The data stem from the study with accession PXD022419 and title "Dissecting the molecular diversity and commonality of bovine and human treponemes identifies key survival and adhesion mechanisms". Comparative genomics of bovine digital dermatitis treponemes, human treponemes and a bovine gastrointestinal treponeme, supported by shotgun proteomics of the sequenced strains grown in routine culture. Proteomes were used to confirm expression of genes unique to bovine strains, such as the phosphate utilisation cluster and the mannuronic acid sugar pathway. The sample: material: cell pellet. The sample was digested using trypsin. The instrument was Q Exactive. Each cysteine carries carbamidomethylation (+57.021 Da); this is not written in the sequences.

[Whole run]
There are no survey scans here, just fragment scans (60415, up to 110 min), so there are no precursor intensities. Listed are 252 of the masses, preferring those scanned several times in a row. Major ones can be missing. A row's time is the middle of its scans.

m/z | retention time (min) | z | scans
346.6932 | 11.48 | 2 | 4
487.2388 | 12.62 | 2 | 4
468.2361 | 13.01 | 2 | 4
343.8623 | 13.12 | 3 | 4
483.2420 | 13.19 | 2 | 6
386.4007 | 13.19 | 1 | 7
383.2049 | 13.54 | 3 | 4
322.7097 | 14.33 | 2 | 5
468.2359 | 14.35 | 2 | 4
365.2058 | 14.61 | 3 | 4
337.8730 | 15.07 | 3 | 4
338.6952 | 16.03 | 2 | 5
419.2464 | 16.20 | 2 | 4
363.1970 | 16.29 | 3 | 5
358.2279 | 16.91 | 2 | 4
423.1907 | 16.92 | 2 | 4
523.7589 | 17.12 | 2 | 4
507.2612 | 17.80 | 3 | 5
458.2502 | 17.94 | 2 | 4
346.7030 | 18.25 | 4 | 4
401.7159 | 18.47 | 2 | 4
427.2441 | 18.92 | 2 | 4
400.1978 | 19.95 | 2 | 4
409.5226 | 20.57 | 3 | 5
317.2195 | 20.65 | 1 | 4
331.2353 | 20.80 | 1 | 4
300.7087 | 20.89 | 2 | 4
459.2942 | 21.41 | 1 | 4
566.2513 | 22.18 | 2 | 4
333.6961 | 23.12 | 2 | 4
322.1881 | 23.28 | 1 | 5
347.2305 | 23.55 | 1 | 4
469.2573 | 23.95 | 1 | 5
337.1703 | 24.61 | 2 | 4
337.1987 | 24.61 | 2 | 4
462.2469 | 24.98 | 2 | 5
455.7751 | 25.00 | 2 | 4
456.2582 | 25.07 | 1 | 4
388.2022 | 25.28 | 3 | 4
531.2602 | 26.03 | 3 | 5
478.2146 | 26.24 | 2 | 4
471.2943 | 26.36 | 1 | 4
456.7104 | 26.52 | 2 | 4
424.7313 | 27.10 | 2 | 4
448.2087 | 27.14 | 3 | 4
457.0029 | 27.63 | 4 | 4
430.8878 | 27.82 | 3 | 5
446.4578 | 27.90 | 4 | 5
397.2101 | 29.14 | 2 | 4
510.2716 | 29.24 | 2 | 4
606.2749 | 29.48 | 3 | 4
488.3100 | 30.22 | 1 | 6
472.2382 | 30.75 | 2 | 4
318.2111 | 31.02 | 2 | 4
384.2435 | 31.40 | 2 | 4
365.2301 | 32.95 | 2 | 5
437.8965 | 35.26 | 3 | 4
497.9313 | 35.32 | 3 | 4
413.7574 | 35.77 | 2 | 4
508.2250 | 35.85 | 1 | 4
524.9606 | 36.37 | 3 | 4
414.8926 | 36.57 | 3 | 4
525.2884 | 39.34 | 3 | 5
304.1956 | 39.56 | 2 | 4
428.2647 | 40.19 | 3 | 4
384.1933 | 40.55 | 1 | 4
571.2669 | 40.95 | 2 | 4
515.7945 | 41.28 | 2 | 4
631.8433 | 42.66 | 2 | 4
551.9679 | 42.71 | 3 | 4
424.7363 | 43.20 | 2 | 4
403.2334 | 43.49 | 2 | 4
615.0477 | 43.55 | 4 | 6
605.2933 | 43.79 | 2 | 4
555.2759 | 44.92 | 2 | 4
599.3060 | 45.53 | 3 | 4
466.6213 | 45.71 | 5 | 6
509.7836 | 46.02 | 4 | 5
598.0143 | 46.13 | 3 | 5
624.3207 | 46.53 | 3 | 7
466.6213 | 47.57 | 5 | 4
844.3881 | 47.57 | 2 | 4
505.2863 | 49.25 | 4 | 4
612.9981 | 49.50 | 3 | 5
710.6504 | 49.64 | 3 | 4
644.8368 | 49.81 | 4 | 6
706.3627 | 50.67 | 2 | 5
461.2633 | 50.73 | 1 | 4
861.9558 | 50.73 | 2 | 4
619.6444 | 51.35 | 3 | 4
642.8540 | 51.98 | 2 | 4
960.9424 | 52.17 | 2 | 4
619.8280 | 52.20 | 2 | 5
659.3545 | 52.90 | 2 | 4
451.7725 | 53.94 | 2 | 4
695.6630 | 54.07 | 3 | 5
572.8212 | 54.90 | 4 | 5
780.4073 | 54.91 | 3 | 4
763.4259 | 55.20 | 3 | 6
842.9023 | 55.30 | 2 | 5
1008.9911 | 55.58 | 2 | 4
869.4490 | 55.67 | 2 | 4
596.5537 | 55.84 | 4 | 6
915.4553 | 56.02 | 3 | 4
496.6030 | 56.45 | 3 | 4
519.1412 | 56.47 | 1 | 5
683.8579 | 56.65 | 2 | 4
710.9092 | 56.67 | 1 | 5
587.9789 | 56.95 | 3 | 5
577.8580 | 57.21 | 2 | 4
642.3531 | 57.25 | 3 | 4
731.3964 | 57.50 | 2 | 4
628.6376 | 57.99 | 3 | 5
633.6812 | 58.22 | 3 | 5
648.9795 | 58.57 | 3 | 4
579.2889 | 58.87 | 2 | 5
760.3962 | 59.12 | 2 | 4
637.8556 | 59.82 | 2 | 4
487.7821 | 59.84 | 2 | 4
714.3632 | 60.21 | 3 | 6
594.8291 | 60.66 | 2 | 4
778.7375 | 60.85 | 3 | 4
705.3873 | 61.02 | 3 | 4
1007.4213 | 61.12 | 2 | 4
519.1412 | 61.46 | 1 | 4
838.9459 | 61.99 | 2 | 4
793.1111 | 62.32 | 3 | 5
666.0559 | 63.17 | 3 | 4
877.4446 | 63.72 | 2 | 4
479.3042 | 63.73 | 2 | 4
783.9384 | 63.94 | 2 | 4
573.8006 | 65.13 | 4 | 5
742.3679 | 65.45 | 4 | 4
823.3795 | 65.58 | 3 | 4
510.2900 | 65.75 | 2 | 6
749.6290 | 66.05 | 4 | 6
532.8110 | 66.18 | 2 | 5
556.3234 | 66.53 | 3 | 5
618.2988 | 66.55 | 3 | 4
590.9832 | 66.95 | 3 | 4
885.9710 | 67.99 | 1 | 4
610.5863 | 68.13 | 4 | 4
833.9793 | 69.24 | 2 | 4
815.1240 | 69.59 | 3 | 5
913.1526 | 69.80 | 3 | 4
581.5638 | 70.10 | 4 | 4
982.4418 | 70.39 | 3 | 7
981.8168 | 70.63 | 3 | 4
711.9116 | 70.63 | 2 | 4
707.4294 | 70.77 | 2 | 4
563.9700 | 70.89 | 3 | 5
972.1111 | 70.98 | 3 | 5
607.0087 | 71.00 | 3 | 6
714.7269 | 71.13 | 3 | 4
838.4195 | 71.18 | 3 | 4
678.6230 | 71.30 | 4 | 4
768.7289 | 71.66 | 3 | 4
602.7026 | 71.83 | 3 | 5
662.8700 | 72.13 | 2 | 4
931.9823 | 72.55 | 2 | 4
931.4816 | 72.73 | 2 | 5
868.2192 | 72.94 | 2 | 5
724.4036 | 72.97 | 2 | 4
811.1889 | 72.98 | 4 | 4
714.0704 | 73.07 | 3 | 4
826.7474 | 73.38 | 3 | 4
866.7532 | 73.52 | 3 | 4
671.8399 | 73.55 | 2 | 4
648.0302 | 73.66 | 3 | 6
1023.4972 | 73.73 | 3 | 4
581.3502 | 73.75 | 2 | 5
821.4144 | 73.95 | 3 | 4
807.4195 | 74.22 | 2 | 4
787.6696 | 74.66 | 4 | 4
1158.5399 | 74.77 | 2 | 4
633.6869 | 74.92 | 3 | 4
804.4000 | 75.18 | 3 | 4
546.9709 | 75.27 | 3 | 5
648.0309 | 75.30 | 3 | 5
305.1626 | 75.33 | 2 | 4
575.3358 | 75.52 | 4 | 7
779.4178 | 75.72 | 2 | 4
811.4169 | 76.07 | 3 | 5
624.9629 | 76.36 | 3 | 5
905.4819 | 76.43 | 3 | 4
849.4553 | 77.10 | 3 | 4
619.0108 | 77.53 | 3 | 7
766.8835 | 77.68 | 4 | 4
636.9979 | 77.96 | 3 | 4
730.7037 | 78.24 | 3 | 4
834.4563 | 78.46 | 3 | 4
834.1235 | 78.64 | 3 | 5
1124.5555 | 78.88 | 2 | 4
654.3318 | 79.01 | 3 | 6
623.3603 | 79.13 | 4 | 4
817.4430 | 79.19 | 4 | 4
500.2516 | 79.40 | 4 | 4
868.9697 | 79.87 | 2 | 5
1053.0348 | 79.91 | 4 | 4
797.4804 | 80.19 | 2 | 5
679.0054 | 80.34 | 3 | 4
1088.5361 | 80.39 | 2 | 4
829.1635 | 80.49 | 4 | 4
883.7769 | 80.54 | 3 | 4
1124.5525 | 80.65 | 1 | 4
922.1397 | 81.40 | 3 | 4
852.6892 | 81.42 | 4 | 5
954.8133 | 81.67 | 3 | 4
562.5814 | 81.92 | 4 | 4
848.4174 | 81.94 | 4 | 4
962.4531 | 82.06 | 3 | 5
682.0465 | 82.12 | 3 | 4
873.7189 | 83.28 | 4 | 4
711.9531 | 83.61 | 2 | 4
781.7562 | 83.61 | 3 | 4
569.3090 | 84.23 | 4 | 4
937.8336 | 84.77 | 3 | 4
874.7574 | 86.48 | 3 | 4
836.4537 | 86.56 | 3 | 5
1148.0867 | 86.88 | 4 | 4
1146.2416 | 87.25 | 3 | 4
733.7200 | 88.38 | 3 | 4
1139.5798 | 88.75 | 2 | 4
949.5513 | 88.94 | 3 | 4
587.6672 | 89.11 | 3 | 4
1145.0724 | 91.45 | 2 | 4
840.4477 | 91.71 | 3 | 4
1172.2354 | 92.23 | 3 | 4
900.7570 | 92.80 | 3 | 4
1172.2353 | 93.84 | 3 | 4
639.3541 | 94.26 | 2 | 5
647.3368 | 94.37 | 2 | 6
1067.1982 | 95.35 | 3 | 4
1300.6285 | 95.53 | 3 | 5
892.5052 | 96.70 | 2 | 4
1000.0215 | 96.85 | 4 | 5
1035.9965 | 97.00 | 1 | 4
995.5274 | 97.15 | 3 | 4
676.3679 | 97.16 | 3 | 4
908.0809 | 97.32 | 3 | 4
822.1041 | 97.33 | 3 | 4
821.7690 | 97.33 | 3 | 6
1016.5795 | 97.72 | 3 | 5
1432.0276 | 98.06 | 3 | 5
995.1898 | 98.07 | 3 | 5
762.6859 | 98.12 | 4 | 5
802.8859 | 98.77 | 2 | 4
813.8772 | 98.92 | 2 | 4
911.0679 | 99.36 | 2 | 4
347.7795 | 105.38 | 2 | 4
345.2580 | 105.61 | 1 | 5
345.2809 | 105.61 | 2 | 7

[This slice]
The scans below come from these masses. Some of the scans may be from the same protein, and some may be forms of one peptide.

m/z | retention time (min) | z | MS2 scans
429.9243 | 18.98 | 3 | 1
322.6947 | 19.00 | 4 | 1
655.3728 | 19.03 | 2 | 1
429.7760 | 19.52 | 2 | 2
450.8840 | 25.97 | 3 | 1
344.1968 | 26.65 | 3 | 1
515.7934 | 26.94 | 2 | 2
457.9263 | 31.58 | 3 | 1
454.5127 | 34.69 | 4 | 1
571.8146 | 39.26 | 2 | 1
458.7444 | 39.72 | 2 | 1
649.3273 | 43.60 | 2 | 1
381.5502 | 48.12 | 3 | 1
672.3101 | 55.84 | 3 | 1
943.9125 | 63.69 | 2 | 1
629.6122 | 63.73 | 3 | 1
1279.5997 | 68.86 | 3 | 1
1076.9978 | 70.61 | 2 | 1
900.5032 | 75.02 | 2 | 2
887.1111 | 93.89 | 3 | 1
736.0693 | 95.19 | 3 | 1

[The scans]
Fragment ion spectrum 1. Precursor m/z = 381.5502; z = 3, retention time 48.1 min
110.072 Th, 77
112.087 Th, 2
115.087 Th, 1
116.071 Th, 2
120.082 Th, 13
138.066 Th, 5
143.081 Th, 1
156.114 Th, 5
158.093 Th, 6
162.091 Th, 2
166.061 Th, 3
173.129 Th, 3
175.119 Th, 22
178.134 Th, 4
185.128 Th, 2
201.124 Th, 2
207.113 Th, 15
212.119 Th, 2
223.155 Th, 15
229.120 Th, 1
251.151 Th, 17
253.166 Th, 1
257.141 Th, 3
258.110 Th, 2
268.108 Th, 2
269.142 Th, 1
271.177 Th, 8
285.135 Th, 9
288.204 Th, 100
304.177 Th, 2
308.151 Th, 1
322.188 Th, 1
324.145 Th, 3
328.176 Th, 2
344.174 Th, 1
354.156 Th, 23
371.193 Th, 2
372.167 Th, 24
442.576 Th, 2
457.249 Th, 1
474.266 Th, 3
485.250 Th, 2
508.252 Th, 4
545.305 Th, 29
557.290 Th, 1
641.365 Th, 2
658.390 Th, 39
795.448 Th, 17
Assignments:
175.12	y1 +R
288.20	y2 +L
474.27	y4 +AD
545.31	y5 +A
658.39	y6 +L
795.45	y7 +H
201.12	b2 +IS
485.25	b4 +FH
158.09	y1-NH3
271.18	y2-NH3
641.37	y6-NH3
173.13	a2
115.09	internal-AA-CO
143.08	internal-AA
185.13	internal-LA
223.16	internal-HL-CO
229.12	internal-DL
251.15	internal-HL
257.14	internal-FH-CO
258.11	internal-AAD
285.14	internal-FH
322.19	internal-HLA
354.16	internal-SFH-H2O
371.19	internal-LAAD
372.17	internal-SFH
110.07	imm H
112.09	imm R-NH3
120.08	imm F
Peptide: ISFHLAADLR [very strong, 99%]

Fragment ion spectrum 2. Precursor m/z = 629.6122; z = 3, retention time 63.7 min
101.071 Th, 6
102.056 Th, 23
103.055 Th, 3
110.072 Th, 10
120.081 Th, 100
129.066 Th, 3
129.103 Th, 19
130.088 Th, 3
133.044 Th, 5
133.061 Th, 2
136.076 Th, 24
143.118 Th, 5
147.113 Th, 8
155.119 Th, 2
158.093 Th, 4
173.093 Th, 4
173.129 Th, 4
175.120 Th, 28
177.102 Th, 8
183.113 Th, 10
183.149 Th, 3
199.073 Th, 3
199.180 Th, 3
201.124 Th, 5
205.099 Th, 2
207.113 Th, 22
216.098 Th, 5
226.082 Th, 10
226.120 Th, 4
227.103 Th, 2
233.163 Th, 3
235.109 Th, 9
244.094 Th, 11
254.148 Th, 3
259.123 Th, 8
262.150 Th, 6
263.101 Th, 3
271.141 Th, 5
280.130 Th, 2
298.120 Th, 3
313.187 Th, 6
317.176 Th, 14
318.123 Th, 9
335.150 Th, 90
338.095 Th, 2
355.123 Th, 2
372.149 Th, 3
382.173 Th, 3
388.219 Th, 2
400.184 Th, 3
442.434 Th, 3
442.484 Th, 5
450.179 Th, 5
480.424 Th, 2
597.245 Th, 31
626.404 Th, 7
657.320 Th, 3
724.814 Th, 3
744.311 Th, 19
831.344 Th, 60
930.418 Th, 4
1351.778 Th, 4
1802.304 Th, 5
Assignments:
175.12	y1 +R
335.15	y2 +C
450.18	y3 +D
597.25	y4 +F
744.31	y5 +F
831.34	y6 +S
930.42	y7 +V
271.14	b3 +VGN
400.18	b4 +E
158.09	y1-NH3
318.12	y2-NH3
382.17	b4-H2O
129.10	a2
207.11	internal-SF-CO
216.10	internal-NE-CO
226.08	internal-NE-H2O
235.11	internal-SF
244.09	internal-NE
263.10	internal-FD
101.07	imm Q
102.06	imm E
120.08	imm F
133.04	imm C(cam)
Peptide: VGNEWQNEVSFFDCR [very strong, 99%]

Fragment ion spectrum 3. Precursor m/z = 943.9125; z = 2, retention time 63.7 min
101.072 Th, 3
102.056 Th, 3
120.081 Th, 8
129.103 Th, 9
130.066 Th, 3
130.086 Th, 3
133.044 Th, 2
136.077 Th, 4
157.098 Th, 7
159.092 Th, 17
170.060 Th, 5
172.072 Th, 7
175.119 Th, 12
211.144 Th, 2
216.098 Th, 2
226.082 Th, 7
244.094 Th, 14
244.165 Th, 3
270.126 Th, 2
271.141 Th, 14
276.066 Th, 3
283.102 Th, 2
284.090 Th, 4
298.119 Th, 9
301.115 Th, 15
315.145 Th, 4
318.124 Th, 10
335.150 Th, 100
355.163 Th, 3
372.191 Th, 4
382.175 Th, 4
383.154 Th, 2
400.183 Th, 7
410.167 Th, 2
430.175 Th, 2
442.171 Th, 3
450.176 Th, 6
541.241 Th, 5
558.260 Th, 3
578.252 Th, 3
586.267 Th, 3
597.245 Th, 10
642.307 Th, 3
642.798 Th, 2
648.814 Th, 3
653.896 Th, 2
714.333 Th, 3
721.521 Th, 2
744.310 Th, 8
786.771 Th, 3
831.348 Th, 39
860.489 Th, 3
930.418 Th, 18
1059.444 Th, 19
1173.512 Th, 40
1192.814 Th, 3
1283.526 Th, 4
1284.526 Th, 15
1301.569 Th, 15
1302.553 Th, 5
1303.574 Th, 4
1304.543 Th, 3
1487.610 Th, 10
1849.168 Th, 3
Same neutral mass as scan 2, at another charge and at about the same time. The peaks in common include scan 2's b4, y1, y2, y3, y4, y5, y6 and y7.
Assignments:
175.12	y1 +R
335.15	y2 +C
450.18	y3 +D
597.25	y4 +F
744.31	y5 +F
831.35	y6 +S
930.42	y7 +V
1059.44	y8 +E
1173.51	y9 +N
1301.57	y10 +Q
157.10	b2 +VG
271.14	b3 +N
400.18	b4 +E
586.27	b5 +W
714.33	b6 +Q
318.12	y2-NH3
578.25	y9-H2O²⁺
1284.53	y10-NH3
382.18	b4-H2O
383.15	b4-NH3
129.10	a2
372.19	a4
172.07	internal-GN
216.10	internal-NE-CO
226.08	internal-NE-H2O
244.09	internal-NE
276.07	internal-DC
283.10	internal-GNE-H2O
301.12	internal-GNE
315.15	internal-WQ
430.18	internal-NEW
101.07	imm Q
102.06	imm E
120.08	imm F
133.04	imm C(cam)
159.09	imm W
Peptide: VGNEWQNEVSFFDCR [very strong, 99%]

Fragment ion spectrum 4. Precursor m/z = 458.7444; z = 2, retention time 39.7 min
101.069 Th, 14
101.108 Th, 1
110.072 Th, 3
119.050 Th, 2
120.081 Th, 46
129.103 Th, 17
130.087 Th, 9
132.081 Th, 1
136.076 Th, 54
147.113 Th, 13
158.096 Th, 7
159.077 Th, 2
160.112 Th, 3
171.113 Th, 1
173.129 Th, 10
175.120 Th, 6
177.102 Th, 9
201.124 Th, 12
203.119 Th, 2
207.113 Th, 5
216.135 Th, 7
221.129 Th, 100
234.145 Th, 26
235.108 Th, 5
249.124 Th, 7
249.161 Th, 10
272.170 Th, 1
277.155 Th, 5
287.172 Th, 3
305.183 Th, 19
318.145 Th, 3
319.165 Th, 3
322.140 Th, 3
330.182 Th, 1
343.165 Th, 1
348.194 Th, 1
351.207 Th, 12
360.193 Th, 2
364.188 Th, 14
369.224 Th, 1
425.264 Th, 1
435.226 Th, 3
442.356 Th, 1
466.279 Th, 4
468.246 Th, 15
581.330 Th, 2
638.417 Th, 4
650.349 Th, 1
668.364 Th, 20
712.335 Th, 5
Assignments:
147.11	y1 +K
234.15	y2 +S
305.18	y3 +A
468.25	y4 +Y
581.33	y5 +L
668.36	y6 +S
249.12	b2 +TF
129.10	y1-H2O
130.09	y1-NH3
216.14	y2-H2O
287.17	y3-H2O
650.35	y6-H2O
318.15	b3-H2O
221.13	a2
159.08	internal-AS
173.13	internal-SL-CO
201.12	internal-SL
207.11	internal-FS-CO
235.11	internal-FS
249.16	internal-LY-CO
277.16	internal-LY
322.14	internal-YAS
330.18	internal-FSL-H2O
348.19	internal-FSL
364.19	internal-SLY
435.23	internal-SLYA
101.11	imm K
120.08	imm F
136.08	imm Y
Peptide: TFSLYASK [very strong, 99%]

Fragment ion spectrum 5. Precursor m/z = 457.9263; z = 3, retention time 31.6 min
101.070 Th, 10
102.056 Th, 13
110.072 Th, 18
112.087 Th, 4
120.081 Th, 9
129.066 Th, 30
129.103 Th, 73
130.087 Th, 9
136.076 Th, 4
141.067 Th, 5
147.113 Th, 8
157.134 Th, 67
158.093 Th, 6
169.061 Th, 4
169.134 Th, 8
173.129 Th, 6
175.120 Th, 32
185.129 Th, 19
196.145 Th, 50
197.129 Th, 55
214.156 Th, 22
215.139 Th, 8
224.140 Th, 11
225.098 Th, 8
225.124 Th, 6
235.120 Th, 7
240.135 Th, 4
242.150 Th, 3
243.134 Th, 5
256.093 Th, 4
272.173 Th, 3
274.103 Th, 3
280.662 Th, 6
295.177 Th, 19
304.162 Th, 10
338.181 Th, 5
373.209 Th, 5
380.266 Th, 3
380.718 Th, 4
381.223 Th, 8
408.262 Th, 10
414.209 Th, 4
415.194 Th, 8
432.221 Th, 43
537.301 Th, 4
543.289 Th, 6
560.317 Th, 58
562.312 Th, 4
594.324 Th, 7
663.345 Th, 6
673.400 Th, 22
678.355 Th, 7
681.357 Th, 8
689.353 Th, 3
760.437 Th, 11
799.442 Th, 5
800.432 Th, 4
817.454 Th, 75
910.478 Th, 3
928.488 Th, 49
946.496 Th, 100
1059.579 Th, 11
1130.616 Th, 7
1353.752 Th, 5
Assignments:
175.12	y1 +R
304.16	y2 +E
432.22	y3 +Q
560.32	y4 +K
280.66	y4²⁺
673.40	y5 +L
760.44	y6 +S
380.72	y6²⁺
817.45	y7 +G
946.50	y8 +E
1059.58	y9 +I
1130.62	y10 +A
242.15	b2 +QI
158.09	y1-NH3
414.21	y3-H2O
415.19	y3-NH3
543.29	y4-NH3
799.44	y7-H2O
800.43	y7-NH3
928.49	y8-H2O
224.14	b2-H2O
225.12	b2-NH3
295.18	b3-H2O
408.26	b4-H2O
537.30	b5-H2O
594.32	b6-H2O
681.36	b7-H2O
101.07	a1
214.16	a2
157.13	internal-IA-CO
185.13	internal-IA
215.14	internal-IE-CO
243.13	internal-IE
256.09	internal-EGS-H2O
274.10	internal-EGS
102.06	imm E
112.09	imm R-NH3
Peptide: QIAIEGSLKQER [very strong, 99%]

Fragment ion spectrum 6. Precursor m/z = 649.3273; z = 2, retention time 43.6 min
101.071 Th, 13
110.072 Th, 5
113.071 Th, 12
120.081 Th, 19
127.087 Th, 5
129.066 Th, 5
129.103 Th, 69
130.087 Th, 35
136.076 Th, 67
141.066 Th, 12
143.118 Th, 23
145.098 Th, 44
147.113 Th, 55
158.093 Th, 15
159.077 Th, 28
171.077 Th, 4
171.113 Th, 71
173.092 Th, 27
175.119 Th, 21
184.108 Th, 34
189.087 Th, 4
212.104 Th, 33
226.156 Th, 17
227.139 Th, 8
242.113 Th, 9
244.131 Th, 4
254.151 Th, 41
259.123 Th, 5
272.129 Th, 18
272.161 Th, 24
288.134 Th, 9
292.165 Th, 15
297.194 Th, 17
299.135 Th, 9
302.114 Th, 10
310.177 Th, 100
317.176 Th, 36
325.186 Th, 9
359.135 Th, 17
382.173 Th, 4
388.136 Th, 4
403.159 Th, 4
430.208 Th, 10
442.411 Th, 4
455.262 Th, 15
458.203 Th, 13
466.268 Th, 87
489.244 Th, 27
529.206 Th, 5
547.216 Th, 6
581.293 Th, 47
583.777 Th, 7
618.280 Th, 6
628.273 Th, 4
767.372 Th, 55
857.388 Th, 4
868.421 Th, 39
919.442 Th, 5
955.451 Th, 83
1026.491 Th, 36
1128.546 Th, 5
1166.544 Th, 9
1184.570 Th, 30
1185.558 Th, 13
Assignments:
147.11	y1 +K
310.18	y2 +Y
466.27	y4 +GV
581.29	y5 +D
767.37	y6 +W
868.42	y7 +T
955.45	y8 +S
1026.49	y9 +A
1184.57	y11 +GT
171.11	b2 +IG
272.16	b3 +T
129.10	y1-H2O
130.09	y1-NH3
292.17	y2-H2O
1166.54	y11-H2O
583.78	y11-H2O²⁺
254.15	b3-H2O
325.19	b4-H2O
143.12	a2
141.07	internal-GT-H2O
145.10	internal-TA-CO
159.08	internal-GT
171.08	internal-ST-H2O
173.09	internal-TA
189.09	internal-ST
288.13	internal-TW
302.11	internal-WD
359.14	internal-WDG
403.16	internal-TWD
458.20	internal-WDGV
136.08	imm Y
Peptide: IGTASTWDGVYK [very strong, 99%]

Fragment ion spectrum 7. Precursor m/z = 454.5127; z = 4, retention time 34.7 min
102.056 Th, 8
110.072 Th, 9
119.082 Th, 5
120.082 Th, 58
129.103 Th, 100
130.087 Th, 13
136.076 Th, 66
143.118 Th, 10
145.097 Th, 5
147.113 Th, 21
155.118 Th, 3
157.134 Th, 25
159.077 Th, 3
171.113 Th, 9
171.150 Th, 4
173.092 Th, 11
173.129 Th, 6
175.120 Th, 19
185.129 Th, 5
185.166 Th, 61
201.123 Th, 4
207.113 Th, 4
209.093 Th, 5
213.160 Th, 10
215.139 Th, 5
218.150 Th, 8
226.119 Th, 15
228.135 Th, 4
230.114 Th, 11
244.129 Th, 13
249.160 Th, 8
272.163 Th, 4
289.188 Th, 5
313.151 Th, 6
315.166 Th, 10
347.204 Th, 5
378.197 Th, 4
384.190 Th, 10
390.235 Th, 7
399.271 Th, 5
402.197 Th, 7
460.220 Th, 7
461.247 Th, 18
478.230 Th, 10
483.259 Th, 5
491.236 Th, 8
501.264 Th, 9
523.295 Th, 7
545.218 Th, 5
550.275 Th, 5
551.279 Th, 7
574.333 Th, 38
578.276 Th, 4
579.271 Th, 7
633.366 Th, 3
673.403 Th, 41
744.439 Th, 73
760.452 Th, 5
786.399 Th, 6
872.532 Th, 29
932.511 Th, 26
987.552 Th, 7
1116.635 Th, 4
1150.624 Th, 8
Assignments:
147.11	y1 +K
760.45	y6
932.51	y8 +GD
523.30	y9²⁺ +I
1116.64	y10 +A
230.11	b2 +TQ
402.20	b4 +TA
501.26	b5 +V
129.10	y1-H2O
130.09	y1-NH3
313.15	b3-H2O
384.19	b4-H2O
483.26	b5-H2O
102.06	imm E
Peptide: TQTAVVVAIGDDKEKIK [strong, 90%]
Probably mixed in: VIYDKAVLNTAR (3+, m/z 454.93): y1 175.12, b2 213.16, y3 347.20, y4 461.25, y5 574.33, y6 673.40, y7 744.44, y8 872.53, y9 987.55, y10 1150.62

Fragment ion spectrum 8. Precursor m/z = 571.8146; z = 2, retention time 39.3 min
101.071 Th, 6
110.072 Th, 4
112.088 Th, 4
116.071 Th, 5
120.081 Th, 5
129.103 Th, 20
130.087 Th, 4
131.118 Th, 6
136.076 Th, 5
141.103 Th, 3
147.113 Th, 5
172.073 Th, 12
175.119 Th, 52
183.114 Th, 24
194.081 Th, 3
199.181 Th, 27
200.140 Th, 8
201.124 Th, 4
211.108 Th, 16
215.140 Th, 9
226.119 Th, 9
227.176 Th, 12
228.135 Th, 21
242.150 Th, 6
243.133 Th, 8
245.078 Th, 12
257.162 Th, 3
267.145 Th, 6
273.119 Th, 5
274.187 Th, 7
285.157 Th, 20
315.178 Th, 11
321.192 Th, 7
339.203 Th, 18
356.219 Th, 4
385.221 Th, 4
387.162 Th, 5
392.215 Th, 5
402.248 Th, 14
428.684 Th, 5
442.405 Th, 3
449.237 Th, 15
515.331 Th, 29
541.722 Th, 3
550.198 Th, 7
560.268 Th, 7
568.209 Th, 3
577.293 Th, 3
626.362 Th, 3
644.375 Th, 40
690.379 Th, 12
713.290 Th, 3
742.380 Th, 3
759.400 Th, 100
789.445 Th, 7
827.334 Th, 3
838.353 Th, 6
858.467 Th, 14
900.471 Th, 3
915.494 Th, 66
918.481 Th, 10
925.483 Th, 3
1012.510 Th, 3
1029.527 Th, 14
Assignments:
175.12	y1 +R
274.19	y2 +V
402.25	y3 +Q
515.33	y4 +I
644.38	y5 +E
759.40	y6 +D
858.47	y7 +V
915.49	y8 +G
1029.53	y9 +N
228.14	b2 +LN
285.16	b3 +G
385.22	y3-NH3
626.36	y5-H2O
742.38	y6-NH3
1012.51	y9-NH3
211.11	b2-NH3
267.15	b3-H2O
200.14	a2
257.16	a3
172.07	internal-NG
215.14	internal-EI-CO
242.15	internal-IQ
243.13	internal-EI
245.08	internal-DE
101.07	imm Q
112.09	imm R-NH3
Peptide: LNGVDEIQVR [very strong, 99%]

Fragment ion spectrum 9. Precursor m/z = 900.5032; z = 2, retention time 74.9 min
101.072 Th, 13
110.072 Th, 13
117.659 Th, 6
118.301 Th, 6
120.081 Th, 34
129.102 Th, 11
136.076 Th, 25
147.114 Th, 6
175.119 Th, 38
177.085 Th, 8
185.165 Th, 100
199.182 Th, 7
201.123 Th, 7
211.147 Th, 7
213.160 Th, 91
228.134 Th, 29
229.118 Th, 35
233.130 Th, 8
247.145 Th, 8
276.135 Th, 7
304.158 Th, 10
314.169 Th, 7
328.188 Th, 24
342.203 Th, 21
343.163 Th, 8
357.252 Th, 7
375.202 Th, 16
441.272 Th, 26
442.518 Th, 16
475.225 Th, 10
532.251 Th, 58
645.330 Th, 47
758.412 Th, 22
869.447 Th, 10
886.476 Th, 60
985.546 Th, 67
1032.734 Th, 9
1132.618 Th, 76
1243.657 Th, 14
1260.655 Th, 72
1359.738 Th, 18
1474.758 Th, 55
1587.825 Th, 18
Assignments:
175.12	y1 +R
304.16	y2 +E
475.23	y4 +GN
532.25	y5 +G
645.33	y6 +L
758.41	y7 +L
886.48	y8 +Q
985.55	y9 +V
1132.62	y10 +F
1260.66	y11 +Q
1359.74	y12 +V
1474.76	y13 +D
1587.83	y14 +I
213.16	b2 +VI
441.27	b4 +ID
869.45	y8-NH3
1243.66	y11-NH3
185.17	a2
201.12	internal-ID-CO
228.13	internal-VQ
229.12	internal-ID
247.15	internal-FV
276.14	internal-QF
328.19	internal-IDV
342.20	internal-IID
343.16	internal-DVQ
375.20	internal-VQF
101.07	imm Q
120.08	imm F
Peptide: VIIDVQFVQLLGGNER [strong, 90%]

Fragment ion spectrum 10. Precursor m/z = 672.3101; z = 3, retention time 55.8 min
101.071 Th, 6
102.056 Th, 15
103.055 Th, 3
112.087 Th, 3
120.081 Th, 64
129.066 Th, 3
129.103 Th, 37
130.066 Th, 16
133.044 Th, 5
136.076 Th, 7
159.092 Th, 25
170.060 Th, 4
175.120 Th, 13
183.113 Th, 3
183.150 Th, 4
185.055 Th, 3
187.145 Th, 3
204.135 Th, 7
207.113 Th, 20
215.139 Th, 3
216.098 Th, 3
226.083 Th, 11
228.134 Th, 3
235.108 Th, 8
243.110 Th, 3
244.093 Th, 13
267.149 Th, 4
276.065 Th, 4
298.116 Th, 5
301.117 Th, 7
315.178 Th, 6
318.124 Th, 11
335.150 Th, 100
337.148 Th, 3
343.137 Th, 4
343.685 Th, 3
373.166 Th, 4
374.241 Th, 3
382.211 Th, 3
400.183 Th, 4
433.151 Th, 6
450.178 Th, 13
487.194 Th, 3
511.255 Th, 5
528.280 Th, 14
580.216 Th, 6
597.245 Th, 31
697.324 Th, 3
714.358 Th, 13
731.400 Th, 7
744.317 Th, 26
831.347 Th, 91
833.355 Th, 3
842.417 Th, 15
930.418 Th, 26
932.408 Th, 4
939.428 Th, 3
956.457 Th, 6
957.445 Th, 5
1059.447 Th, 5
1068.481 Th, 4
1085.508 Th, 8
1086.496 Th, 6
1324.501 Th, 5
Relative to scan 2, this peptide measures about 128.09 Da heavier. The peaks in common include that scan's y1, y2, y3, y4, y5, y6 and y7. Moved by the same mass: scan 2's b4 to 528.28 (b5 here).
Assignments:
175.12	y1 +R
335.15	y2 +C
450.18	y3 +D
597.25	y4 +F
744.32	y5 +F
831.35	y6 +S
930.42	y7 +V
1059.45	y8 +E
528.28	b5
714.36	b6 +W
842.42	b7 +Q
956.46	b8 +N
1085.51	b9 +E
318.12	y2-NH3
433.15	y3-NH3
580.22	y4-NH3
382.21	b4-NH3
511.26	b5-NH3
697.32	b6-NH3
939.43	b8-NH3
1068.48	b9-NH3
207.11	internal-SF-CO
216.10	internal-NE-CO
226.08	internal-NE-H2O
235.11	internal-SF
243.11	internal-QN
244.09	internal-NE
276.07	internal-DC
301.12	internal-GNE
400.18	internal-VGNE
487.19	internal-GNEW
101.07	imm Q
102.06	imm E
112.09	imm R-NH3
120.08	imm F
133.04	imm C(cam)
159.09	imm W
Peptide: KVGNEWQNEVSFFDCR [very strong, 99%]

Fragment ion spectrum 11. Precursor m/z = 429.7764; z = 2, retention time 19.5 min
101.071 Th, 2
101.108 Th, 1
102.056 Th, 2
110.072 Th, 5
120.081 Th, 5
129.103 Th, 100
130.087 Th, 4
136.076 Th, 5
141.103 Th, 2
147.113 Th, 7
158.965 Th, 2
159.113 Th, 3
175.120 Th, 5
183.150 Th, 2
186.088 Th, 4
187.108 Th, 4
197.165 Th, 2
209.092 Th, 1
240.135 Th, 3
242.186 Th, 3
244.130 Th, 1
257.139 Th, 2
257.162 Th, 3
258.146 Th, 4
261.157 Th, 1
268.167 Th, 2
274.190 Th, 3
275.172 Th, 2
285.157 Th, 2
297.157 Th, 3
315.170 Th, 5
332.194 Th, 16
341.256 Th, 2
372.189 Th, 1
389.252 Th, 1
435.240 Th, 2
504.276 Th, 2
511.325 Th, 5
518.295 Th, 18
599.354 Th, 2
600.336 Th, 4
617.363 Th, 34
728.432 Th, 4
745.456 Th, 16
Assignments:
147.11	y1 +K
275.17	y2 +Q
332.19	y3 +G
518.30	y5 +SV
617.36	y6 +V
745.46	y7 +K
242.19	b2 +IK
341.26	b3 +V
129.10	y1-H2O
130.09	y1-NH3
257.16	y2-H2O
258.15	y2-NH3
315.17	y3-NH3
599.35	y6-H2O
600.34	y6-NH3
728.43	y7-NH3
159.11	internal-VS-CO
186.09	internal-GQ
187.11	internal-VS
244.13	internal-SVG
285.16	internal-VGQ
372.19	internal-SVGQ
101.07	imm Q
101.11	imm K
Peptide: IKVSVGQK [very strong, 99%]

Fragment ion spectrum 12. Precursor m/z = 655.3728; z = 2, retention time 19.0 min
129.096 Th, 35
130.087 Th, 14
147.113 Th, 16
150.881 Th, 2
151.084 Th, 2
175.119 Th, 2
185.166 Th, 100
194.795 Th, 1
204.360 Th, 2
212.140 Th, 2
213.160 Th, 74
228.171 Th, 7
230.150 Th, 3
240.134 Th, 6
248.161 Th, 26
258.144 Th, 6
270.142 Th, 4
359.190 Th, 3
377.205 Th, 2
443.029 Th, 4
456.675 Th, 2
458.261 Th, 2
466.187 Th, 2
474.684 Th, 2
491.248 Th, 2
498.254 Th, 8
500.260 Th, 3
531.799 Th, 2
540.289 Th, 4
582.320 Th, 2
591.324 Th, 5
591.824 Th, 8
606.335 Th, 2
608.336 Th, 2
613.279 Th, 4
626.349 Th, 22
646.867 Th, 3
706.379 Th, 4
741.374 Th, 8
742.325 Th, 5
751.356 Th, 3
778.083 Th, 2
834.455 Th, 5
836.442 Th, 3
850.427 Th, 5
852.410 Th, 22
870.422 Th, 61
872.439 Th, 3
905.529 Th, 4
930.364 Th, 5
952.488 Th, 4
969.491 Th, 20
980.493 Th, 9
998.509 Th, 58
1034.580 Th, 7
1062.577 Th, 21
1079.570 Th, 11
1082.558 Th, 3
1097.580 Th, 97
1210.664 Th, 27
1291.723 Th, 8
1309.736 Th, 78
Assignments:
147.11	y1 +K
248.16	y2 +T
377.21	y3 +E
741.37	y6 +D(+21.98)KV
870.42	y7 +E
998.51	y8 +K
1097.58	y9 +V
1210.66	y10 +L
213.16	b2 +VL
706.38	b6
834.46	b7 +K
1062.58	b9 +VE
531.80	b9²⁺
582.32	b10²⁺ +T
130.09	y1-NH3
230.15	y2-H2O
359.19	y3-H2O
458.26	y4-H2O
852.41	y7-H2O
980.49	y8-H2O
491.25	y8-NH3²⁺
1079.57	y9-H2O
540.29	y9-H2O²⁺
185.17	a2
646.87	prec-NH3²⁺
1309.74	prec
228.17	internal-VK
240.13	internal-KE-H2O
258.14	internal-KE
Peptide: VLVKEDKVETK + a sodium ion in place of a proton (+21.982 Da) (site open) [strong, 90%]

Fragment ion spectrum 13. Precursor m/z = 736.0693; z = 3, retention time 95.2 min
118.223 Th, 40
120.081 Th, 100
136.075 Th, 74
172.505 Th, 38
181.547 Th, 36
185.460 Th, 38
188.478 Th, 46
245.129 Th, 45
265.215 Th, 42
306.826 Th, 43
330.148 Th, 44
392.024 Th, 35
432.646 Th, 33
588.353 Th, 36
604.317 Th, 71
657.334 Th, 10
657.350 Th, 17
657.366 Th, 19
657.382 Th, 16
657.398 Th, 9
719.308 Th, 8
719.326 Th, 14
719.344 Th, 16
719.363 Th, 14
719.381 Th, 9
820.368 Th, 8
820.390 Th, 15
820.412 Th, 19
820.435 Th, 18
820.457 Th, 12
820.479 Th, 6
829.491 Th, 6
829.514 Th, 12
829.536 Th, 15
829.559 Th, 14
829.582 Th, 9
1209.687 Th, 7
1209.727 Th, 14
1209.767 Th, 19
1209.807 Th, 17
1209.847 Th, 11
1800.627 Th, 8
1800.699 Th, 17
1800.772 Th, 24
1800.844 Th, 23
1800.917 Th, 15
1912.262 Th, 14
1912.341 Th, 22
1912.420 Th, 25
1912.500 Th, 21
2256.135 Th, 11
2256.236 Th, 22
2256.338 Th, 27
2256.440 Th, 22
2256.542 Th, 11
Assignments:
604.32	y5
719.34	y6 +D
657.37	b6
820.44	b7 +Y
245.13	y4-H2O²⁺
330.15	internal-PMT
120.08	imm F
136.08	imm Y
Peptide: LADPFIYLIISLQDPMTQK [weak, 60%]

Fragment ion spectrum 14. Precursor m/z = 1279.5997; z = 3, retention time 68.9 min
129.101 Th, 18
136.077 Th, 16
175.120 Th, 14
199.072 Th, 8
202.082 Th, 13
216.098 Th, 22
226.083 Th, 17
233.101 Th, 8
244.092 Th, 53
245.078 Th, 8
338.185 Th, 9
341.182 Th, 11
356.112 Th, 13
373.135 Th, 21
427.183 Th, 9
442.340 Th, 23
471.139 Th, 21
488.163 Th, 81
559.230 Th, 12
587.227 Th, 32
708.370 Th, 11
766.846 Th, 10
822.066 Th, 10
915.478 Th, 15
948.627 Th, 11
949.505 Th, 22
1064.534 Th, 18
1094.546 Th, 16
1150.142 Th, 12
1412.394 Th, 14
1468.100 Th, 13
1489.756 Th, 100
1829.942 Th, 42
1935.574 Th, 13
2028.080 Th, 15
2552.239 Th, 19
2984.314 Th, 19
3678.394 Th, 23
Assignments:
175.12	y1 +R
338.19	y2 +Y
708.37	y5 +EQI
949.51	y7 +QI
1064.53	y8 +D
1489.76	y12
1829.94	y15 +PDK
915.48	y15²⁺
244.09	b2 +NE
373.14	b3 +E
488.16	b4 +D
587.23	b5 +V
226.08	b2-H2O
356.11	b3-NH3
471.14	b4-NH3
216.10	a2
202.08	internal-SN
245.08	internal-ED
341.18	internal-PDK
136.08	imm Y
Peptide: NEEDVISNYTIYSYNSDPDKPNTLDQIEQIYR [strong, 90%]

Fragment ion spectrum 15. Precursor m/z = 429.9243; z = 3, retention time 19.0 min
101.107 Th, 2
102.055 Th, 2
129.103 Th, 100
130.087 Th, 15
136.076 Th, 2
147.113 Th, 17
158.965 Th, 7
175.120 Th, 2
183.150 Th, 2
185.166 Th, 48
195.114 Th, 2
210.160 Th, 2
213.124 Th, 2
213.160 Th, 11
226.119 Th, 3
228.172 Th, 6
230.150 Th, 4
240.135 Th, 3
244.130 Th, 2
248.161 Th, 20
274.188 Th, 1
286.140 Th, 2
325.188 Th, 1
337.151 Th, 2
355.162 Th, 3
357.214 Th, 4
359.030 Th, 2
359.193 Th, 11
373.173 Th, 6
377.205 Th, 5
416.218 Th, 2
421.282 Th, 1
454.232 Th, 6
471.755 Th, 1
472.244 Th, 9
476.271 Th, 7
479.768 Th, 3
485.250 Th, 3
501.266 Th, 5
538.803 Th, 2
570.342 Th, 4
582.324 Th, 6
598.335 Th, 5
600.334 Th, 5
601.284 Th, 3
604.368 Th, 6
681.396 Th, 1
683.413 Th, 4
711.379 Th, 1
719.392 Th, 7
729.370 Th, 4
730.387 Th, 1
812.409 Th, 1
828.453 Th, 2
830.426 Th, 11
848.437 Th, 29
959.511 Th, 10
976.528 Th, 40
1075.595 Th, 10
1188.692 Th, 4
Compared with scan 12, this peptide measures about 21.98 Da lighter. Recurring here: that scan's b2, y1, y2 and y3. Moved by the same mass: that scan's y6 to 719.39, y7 to 848.44, y8 to 976.53, y9 to 1075.60, y10 to 1188.69.
Assignments:
147.11	y1 +K
248.16	y2 +T
377.21	y3 +E
476.27	y4 +V
604.37	y5 +K
719.39	y6 +D
848.44	y7 +E
976.53	y8 +K
1075.60	y9 +V
1188.69	y10 +L
213.16	b2 +VL
129.10	y1-H2O
130.09	y1-NH3
230.15	y2-H2O
359.19	y3-H2O
830.43	y7-H2O
959.51	y8-NH3
479.77	y8-H2O²⁺
185.17	a2
228.17	internal-VK
244.13	internal-DK
355.16	internal-KED-H2O
357.21	internal-VKE
373.17	internal-KED
472.24	internal-VKED
501.27	internal-KEDK
101.11	imm K
102.06	imm E
Peptide: VLVKEDKVETK [very strong, 99%]

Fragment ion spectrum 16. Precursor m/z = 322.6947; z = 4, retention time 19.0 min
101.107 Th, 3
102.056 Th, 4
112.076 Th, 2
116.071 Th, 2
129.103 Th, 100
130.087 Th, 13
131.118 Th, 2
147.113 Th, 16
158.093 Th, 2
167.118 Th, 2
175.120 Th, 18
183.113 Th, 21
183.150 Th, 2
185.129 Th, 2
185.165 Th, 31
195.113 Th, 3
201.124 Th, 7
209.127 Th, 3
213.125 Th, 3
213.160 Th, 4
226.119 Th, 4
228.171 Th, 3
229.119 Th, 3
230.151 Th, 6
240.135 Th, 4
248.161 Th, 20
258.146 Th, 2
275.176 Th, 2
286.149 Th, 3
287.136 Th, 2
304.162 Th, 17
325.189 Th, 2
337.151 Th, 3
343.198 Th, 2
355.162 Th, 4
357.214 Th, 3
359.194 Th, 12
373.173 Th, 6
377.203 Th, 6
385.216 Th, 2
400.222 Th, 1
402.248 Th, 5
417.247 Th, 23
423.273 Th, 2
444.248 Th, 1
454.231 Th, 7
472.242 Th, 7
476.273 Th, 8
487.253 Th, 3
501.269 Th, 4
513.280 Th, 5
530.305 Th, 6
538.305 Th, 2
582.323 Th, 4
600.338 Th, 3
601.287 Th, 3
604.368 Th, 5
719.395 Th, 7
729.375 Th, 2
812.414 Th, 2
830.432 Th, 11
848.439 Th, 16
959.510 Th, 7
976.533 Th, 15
The same neutral mass as scan 15, in a different charge state and at about the same time. Shared peaks include that scan's y1, y2, y3, y4, y5, y6, y7 and y8.
Assignments:
147.11	y1 +K
248.16	y2 +T
377.20	y3 +E
476.27	y4 +V
604.37	y5 +K
719.40	y6 +D
848.44	y7 +E
976.53	y8 +K
538.31	y9²⁺ +V
213.16	b2 +VL
129.10	y1-H2O
130.09	y1-NH3
230.15	y2-H2O
116.07	y2-NH3²⁺
359.19	y3-H2O
830.43	y7-H2O
959.51	y8-NH3
185.17	a2
343.20	internal-DKV
355.16	internal-KED-H2O
357.21	internal-VKE
373.17	internal-KED
472.24	internal-VKED
501.27	internal-KEDK
101.11	imm K
102.06	imm E
Peptide: VLVKEDKVETK [very strong, 99%]

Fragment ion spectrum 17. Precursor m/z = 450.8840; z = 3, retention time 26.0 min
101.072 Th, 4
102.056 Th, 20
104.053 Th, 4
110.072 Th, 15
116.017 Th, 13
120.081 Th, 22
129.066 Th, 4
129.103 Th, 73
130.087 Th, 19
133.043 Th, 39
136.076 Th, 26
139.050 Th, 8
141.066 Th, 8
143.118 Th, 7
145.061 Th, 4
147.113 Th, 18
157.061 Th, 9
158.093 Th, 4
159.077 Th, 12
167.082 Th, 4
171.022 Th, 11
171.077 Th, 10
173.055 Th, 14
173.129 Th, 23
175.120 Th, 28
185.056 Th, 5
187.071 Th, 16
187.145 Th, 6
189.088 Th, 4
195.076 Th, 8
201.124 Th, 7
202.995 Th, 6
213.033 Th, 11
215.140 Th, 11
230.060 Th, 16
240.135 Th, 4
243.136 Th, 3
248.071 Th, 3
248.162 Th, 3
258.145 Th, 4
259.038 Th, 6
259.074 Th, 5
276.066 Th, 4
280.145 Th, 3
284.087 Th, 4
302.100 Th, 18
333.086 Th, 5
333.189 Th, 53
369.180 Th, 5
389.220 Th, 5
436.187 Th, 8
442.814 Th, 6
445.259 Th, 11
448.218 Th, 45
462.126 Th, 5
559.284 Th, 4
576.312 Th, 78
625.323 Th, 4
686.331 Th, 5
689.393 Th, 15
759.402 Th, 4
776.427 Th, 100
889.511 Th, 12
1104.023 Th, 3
Assignments:
175.12	y1 +R
333.19	y3 +SA
448.22	y4 +D
576.31	y5 +K
689.39	y6 +I
776.43	y7 +S
889.51	y8 +I
445.26	y8²⁺
276.07	b2 +CD
333.09	b3 +G
462.13	b4 +E
158.09	y1-NH3
559.28	y5-NH3
280.15	y5-NH3²⁺
759.40	y7-NH3
133.04	a1
248.07	a2
141.07	internal-SA-H2O
145.06	internal-DG-CO
159.08	internal-SA
173.06	internal-DG
173.13	internal-IS-CO
187.07	internal-GE
201.12	internal-IS
215.14	internal-EI-CO
243.14	internal-EI
284.09	internal-DGE-H2O
302.10	internal-DGE
102.06	imm E
Peptide: CDGEISIKDSAR [very strong, 99%]

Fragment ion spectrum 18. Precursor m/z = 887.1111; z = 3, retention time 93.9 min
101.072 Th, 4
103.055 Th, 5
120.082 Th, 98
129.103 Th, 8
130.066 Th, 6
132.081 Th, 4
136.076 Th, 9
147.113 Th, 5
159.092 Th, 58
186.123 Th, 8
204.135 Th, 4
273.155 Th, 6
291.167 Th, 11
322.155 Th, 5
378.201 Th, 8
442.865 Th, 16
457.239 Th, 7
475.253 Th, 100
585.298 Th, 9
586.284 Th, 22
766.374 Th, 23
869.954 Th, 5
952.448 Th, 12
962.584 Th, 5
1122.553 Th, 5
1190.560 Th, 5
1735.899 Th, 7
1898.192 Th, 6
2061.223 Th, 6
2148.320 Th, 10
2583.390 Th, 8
Assignments:
147.11	y1 +K
204.14	y2 +G
291.17	y3 +S
378.20	y4 +S
475.25	y5 +P
766.37	y7 +YQ
952.45	y8 +W
1122.55	y10 +GL
1190.56	b11
129.10	y1-H2O
186.12	y2-H2O
273.16	y3-H2O
457.24	y5-H2O
585.30	y6-H2O
586.28	y6-NH3
101.07	imm Q
120.08	imm F
136.08	imm Y
159.09	imm W
Peptide: LSTGNVNLFEDFLSGLWYQPSSGK [strong, 90%]

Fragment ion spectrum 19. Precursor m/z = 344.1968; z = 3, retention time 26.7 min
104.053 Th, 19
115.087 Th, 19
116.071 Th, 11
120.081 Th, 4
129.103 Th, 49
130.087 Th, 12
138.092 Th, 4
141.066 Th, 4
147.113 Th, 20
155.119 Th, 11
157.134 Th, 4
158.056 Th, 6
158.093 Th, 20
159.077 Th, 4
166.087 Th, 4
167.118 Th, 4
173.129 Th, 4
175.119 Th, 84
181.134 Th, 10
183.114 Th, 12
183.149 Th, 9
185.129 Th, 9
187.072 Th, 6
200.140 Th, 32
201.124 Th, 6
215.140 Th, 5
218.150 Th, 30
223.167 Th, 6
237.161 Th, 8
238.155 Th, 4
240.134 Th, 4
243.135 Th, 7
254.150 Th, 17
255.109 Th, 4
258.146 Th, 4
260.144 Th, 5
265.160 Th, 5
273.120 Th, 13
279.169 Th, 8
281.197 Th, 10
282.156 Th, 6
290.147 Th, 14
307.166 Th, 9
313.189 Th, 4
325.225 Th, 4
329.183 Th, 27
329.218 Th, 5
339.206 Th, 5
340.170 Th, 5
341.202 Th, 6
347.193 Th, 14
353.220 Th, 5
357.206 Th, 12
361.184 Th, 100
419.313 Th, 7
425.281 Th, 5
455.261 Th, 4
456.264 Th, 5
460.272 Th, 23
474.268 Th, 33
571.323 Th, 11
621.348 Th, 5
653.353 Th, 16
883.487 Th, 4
Assignments:
175.12	y1 +R
290.15	y2 +D
361.18	y3 +A
474.27	y4 +L
571.32	y5 +P
260.14	b2 +MK
158.09	y1-NH3
273.12	y2-NH3
341.20	b3-H2O
329.22	internal-KVT
104.05	imm M
Peptide: MKVTPLADR [very strong, 99%]

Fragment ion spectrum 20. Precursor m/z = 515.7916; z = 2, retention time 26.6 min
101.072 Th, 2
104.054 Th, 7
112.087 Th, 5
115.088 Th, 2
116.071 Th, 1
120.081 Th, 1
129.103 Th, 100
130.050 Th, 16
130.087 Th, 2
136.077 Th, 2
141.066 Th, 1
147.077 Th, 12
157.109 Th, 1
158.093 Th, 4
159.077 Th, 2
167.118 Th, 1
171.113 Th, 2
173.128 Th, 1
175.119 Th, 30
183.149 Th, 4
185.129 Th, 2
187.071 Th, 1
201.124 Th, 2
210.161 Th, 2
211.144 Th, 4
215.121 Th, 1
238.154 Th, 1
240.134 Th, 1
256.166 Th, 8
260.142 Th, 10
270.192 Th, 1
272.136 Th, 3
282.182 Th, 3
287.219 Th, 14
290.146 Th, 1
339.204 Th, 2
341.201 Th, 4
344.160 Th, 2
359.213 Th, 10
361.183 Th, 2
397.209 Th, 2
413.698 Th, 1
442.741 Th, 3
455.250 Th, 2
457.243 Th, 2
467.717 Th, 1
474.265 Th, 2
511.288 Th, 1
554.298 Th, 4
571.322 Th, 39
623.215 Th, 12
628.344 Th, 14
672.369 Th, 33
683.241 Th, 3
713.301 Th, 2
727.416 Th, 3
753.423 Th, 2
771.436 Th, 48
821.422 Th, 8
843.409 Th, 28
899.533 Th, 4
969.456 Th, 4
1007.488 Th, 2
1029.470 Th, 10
The same neutral mass as scan 19, at another charge and at about the same time. Recurring here: scan 19's b2, y1, y2, y3, y4 and y5.
Assignments:
175.12	y1 +R
290.15	y2 +D
361.18	y3 +A
474.27	y4 +L
571.32	y5 +P
672.37	y6 +T
771.44	y7 +V
899.53	y8 +K
260.14	b2 +MK
359.21	b3 +V
157.11	y1-H2O
158.09	y1-NH3
272.14	y2-H2O
344.16	y3-NH3
457.24	y4-NH3
554.30	y5-NH3
753.42	y7-H2O
341.20	b3-H2O
159.08	internal-AD-CO
173.13	internal-VT-CO
183.15	internal-PL-CO
185.13	internal-LA
187.07	internal-AD
201.12	internal-VT
211.14	internal-PL
282.18	internal-PLA
397.21	internal-PLAD
104.05	imm M
112.09	imm R-NH3
Peptide: MKVTPLADR [very strong, 99%]

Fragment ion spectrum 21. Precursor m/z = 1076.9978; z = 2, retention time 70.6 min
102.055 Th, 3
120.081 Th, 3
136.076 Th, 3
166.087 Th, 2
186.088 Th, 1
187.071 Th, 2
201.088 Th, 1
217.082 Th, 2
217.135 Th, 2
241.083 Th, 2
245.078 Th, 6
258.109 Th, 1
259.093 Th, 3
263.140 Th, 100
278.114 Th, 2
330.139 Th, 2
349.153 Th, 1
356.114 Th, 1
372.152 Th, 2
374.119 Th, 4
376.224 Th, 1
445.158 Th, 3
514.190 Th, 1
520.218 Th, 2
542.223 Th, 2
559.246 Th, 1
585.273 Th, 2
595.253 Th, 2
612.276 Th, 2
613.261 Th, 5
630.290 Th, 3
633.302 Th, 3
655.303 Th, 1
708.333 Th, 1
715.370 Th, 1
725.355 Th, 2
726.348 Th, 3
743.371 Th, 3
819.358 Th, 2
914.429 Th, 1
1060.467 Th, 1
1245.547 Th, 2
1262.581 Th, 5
Assignments:
166.09	y1 +F
263.14	y2 +P
376.22	y3 +I
330.14	b4
630.29	b8
743.37	b9 +L
914.43	b11 +GN
1262.58	b14 +YNA
514.19	b7-NH3
612.28	b8-H2O
613.26	b8-NH3
725.36	b9-H2O
726.35	b9-NH3
1060.47	b12-NH3
1245.55	b14-NH3
186.09	internal-NA
187.07	internal-AD
201.09	internal-EA
217.08	internal-DE-CO
241.08	internal-EE-H2O
245.08	internal-DE
258.11	internal-AAD
259.09	internal-EE
278.11	internal-NY
349.15	internal-YNA
372.15	internal-NAAD
374.12	internal-DEE
445.16	internal-ADEE
102.06	imm E
120.08	imm F
136.08	imm Y
Peptide: ASGNSGGVLGNYNAADEEAIPF [strong, 90%]

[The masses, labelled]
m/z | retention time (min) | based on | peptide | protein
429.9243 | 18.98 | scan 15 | VLVKEDKVETK | groS
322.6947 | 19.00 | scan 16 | VLVKEDKVETK | groS
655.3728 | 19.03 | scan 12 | VLVKEDKVETK plus a sodium ion in place of a proton (+21.982 Da), site not determined | groS
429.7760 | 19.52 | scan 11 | IKVSVGQK | groS
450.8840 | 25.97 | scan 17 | CDGEISIKDSAR | Pallilysin-related adhesin (A0AAE6IU58)
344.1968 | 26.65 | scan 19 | MKVTPLADR | groS
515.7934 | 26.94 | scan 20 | MKVTPLADR | groS
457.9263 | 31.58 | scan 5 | QIAIEGSLKQER | ssb
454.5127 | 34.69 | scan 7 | TQTAVVVAIGDDKEKIK | groS
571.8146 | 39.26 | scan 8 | LNGVDEIQVR | Pallilysin-related adhesin (A0AAE6IU58)
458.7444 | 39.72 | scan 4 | TFSLYASK | Pallilysin-related adhesin (A0AAE6IU58)
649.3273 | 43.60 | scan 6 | IGTASTWDGVYK | Pallilysin-related adhesin (A0AAE6IU58)
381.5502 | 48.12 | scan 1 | ISFHLAADLR | Pallilysin-related adhesin (A0AAE6IU58)
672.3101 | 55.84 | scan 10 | KVGNEWQNEVSFFDCR | ssb
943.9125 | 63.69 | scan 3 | VGNEWQNEVSFFDCR | ssb
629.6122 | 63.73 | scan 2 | VGNEWQNEVSFFDCR | ssb
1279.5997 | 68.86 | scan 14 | NEEDVISNYTIYSYNSDPDKPNTLDQIEQIYR | Pallilysin-related adhesin (A0AAE6IU58)
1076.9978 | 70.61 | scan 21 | ASGNSGGVLGNYNAADEEAIPF | ssb
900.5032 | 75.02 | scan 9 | VIIDVQFVQLLGGNER | ssb
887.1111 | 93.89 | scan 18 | LSTGNVNLFEDFLSGLWYQPSSGK | Pallilysin-related adhesin (A0AAE6IU58)
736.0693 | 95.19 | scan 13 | LADPFIYLIISLQDPMTQK (uncertain) | Pallilysin-related adhesin (A0AAE6IU58), if the peptide is right

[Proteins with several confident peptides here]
- Scans 1, 4, 6, 8, 14, 17 and 18: 7 peptides of Pallilysin-related adhesin (FUT82_08340, A0AAE6IU58, Treponema phagedenis). These scans cover residues 132-139, 174-227, 256-279, 336-345 and 355-366 of its 497 residues. Scan 13 may belong here too.
- Scans 2, 3, 5, 9, 10 and 21: 5 peptides of Single-stranded DNA-binding protein (ssb, A0A5C0R971, Treponema phagedenis). These scans cover residues 40-55, 73-84 and 95-132 of its 132 residues.
- Scans 7, 11, 12, 15, 16, 19 and 20: 4 peptides of Co-chaperonin GroES (groS, A0A0B7H2J8, Treponema phagedenis). These scans cover residues 1-20 and 35-57 of its 88 residues.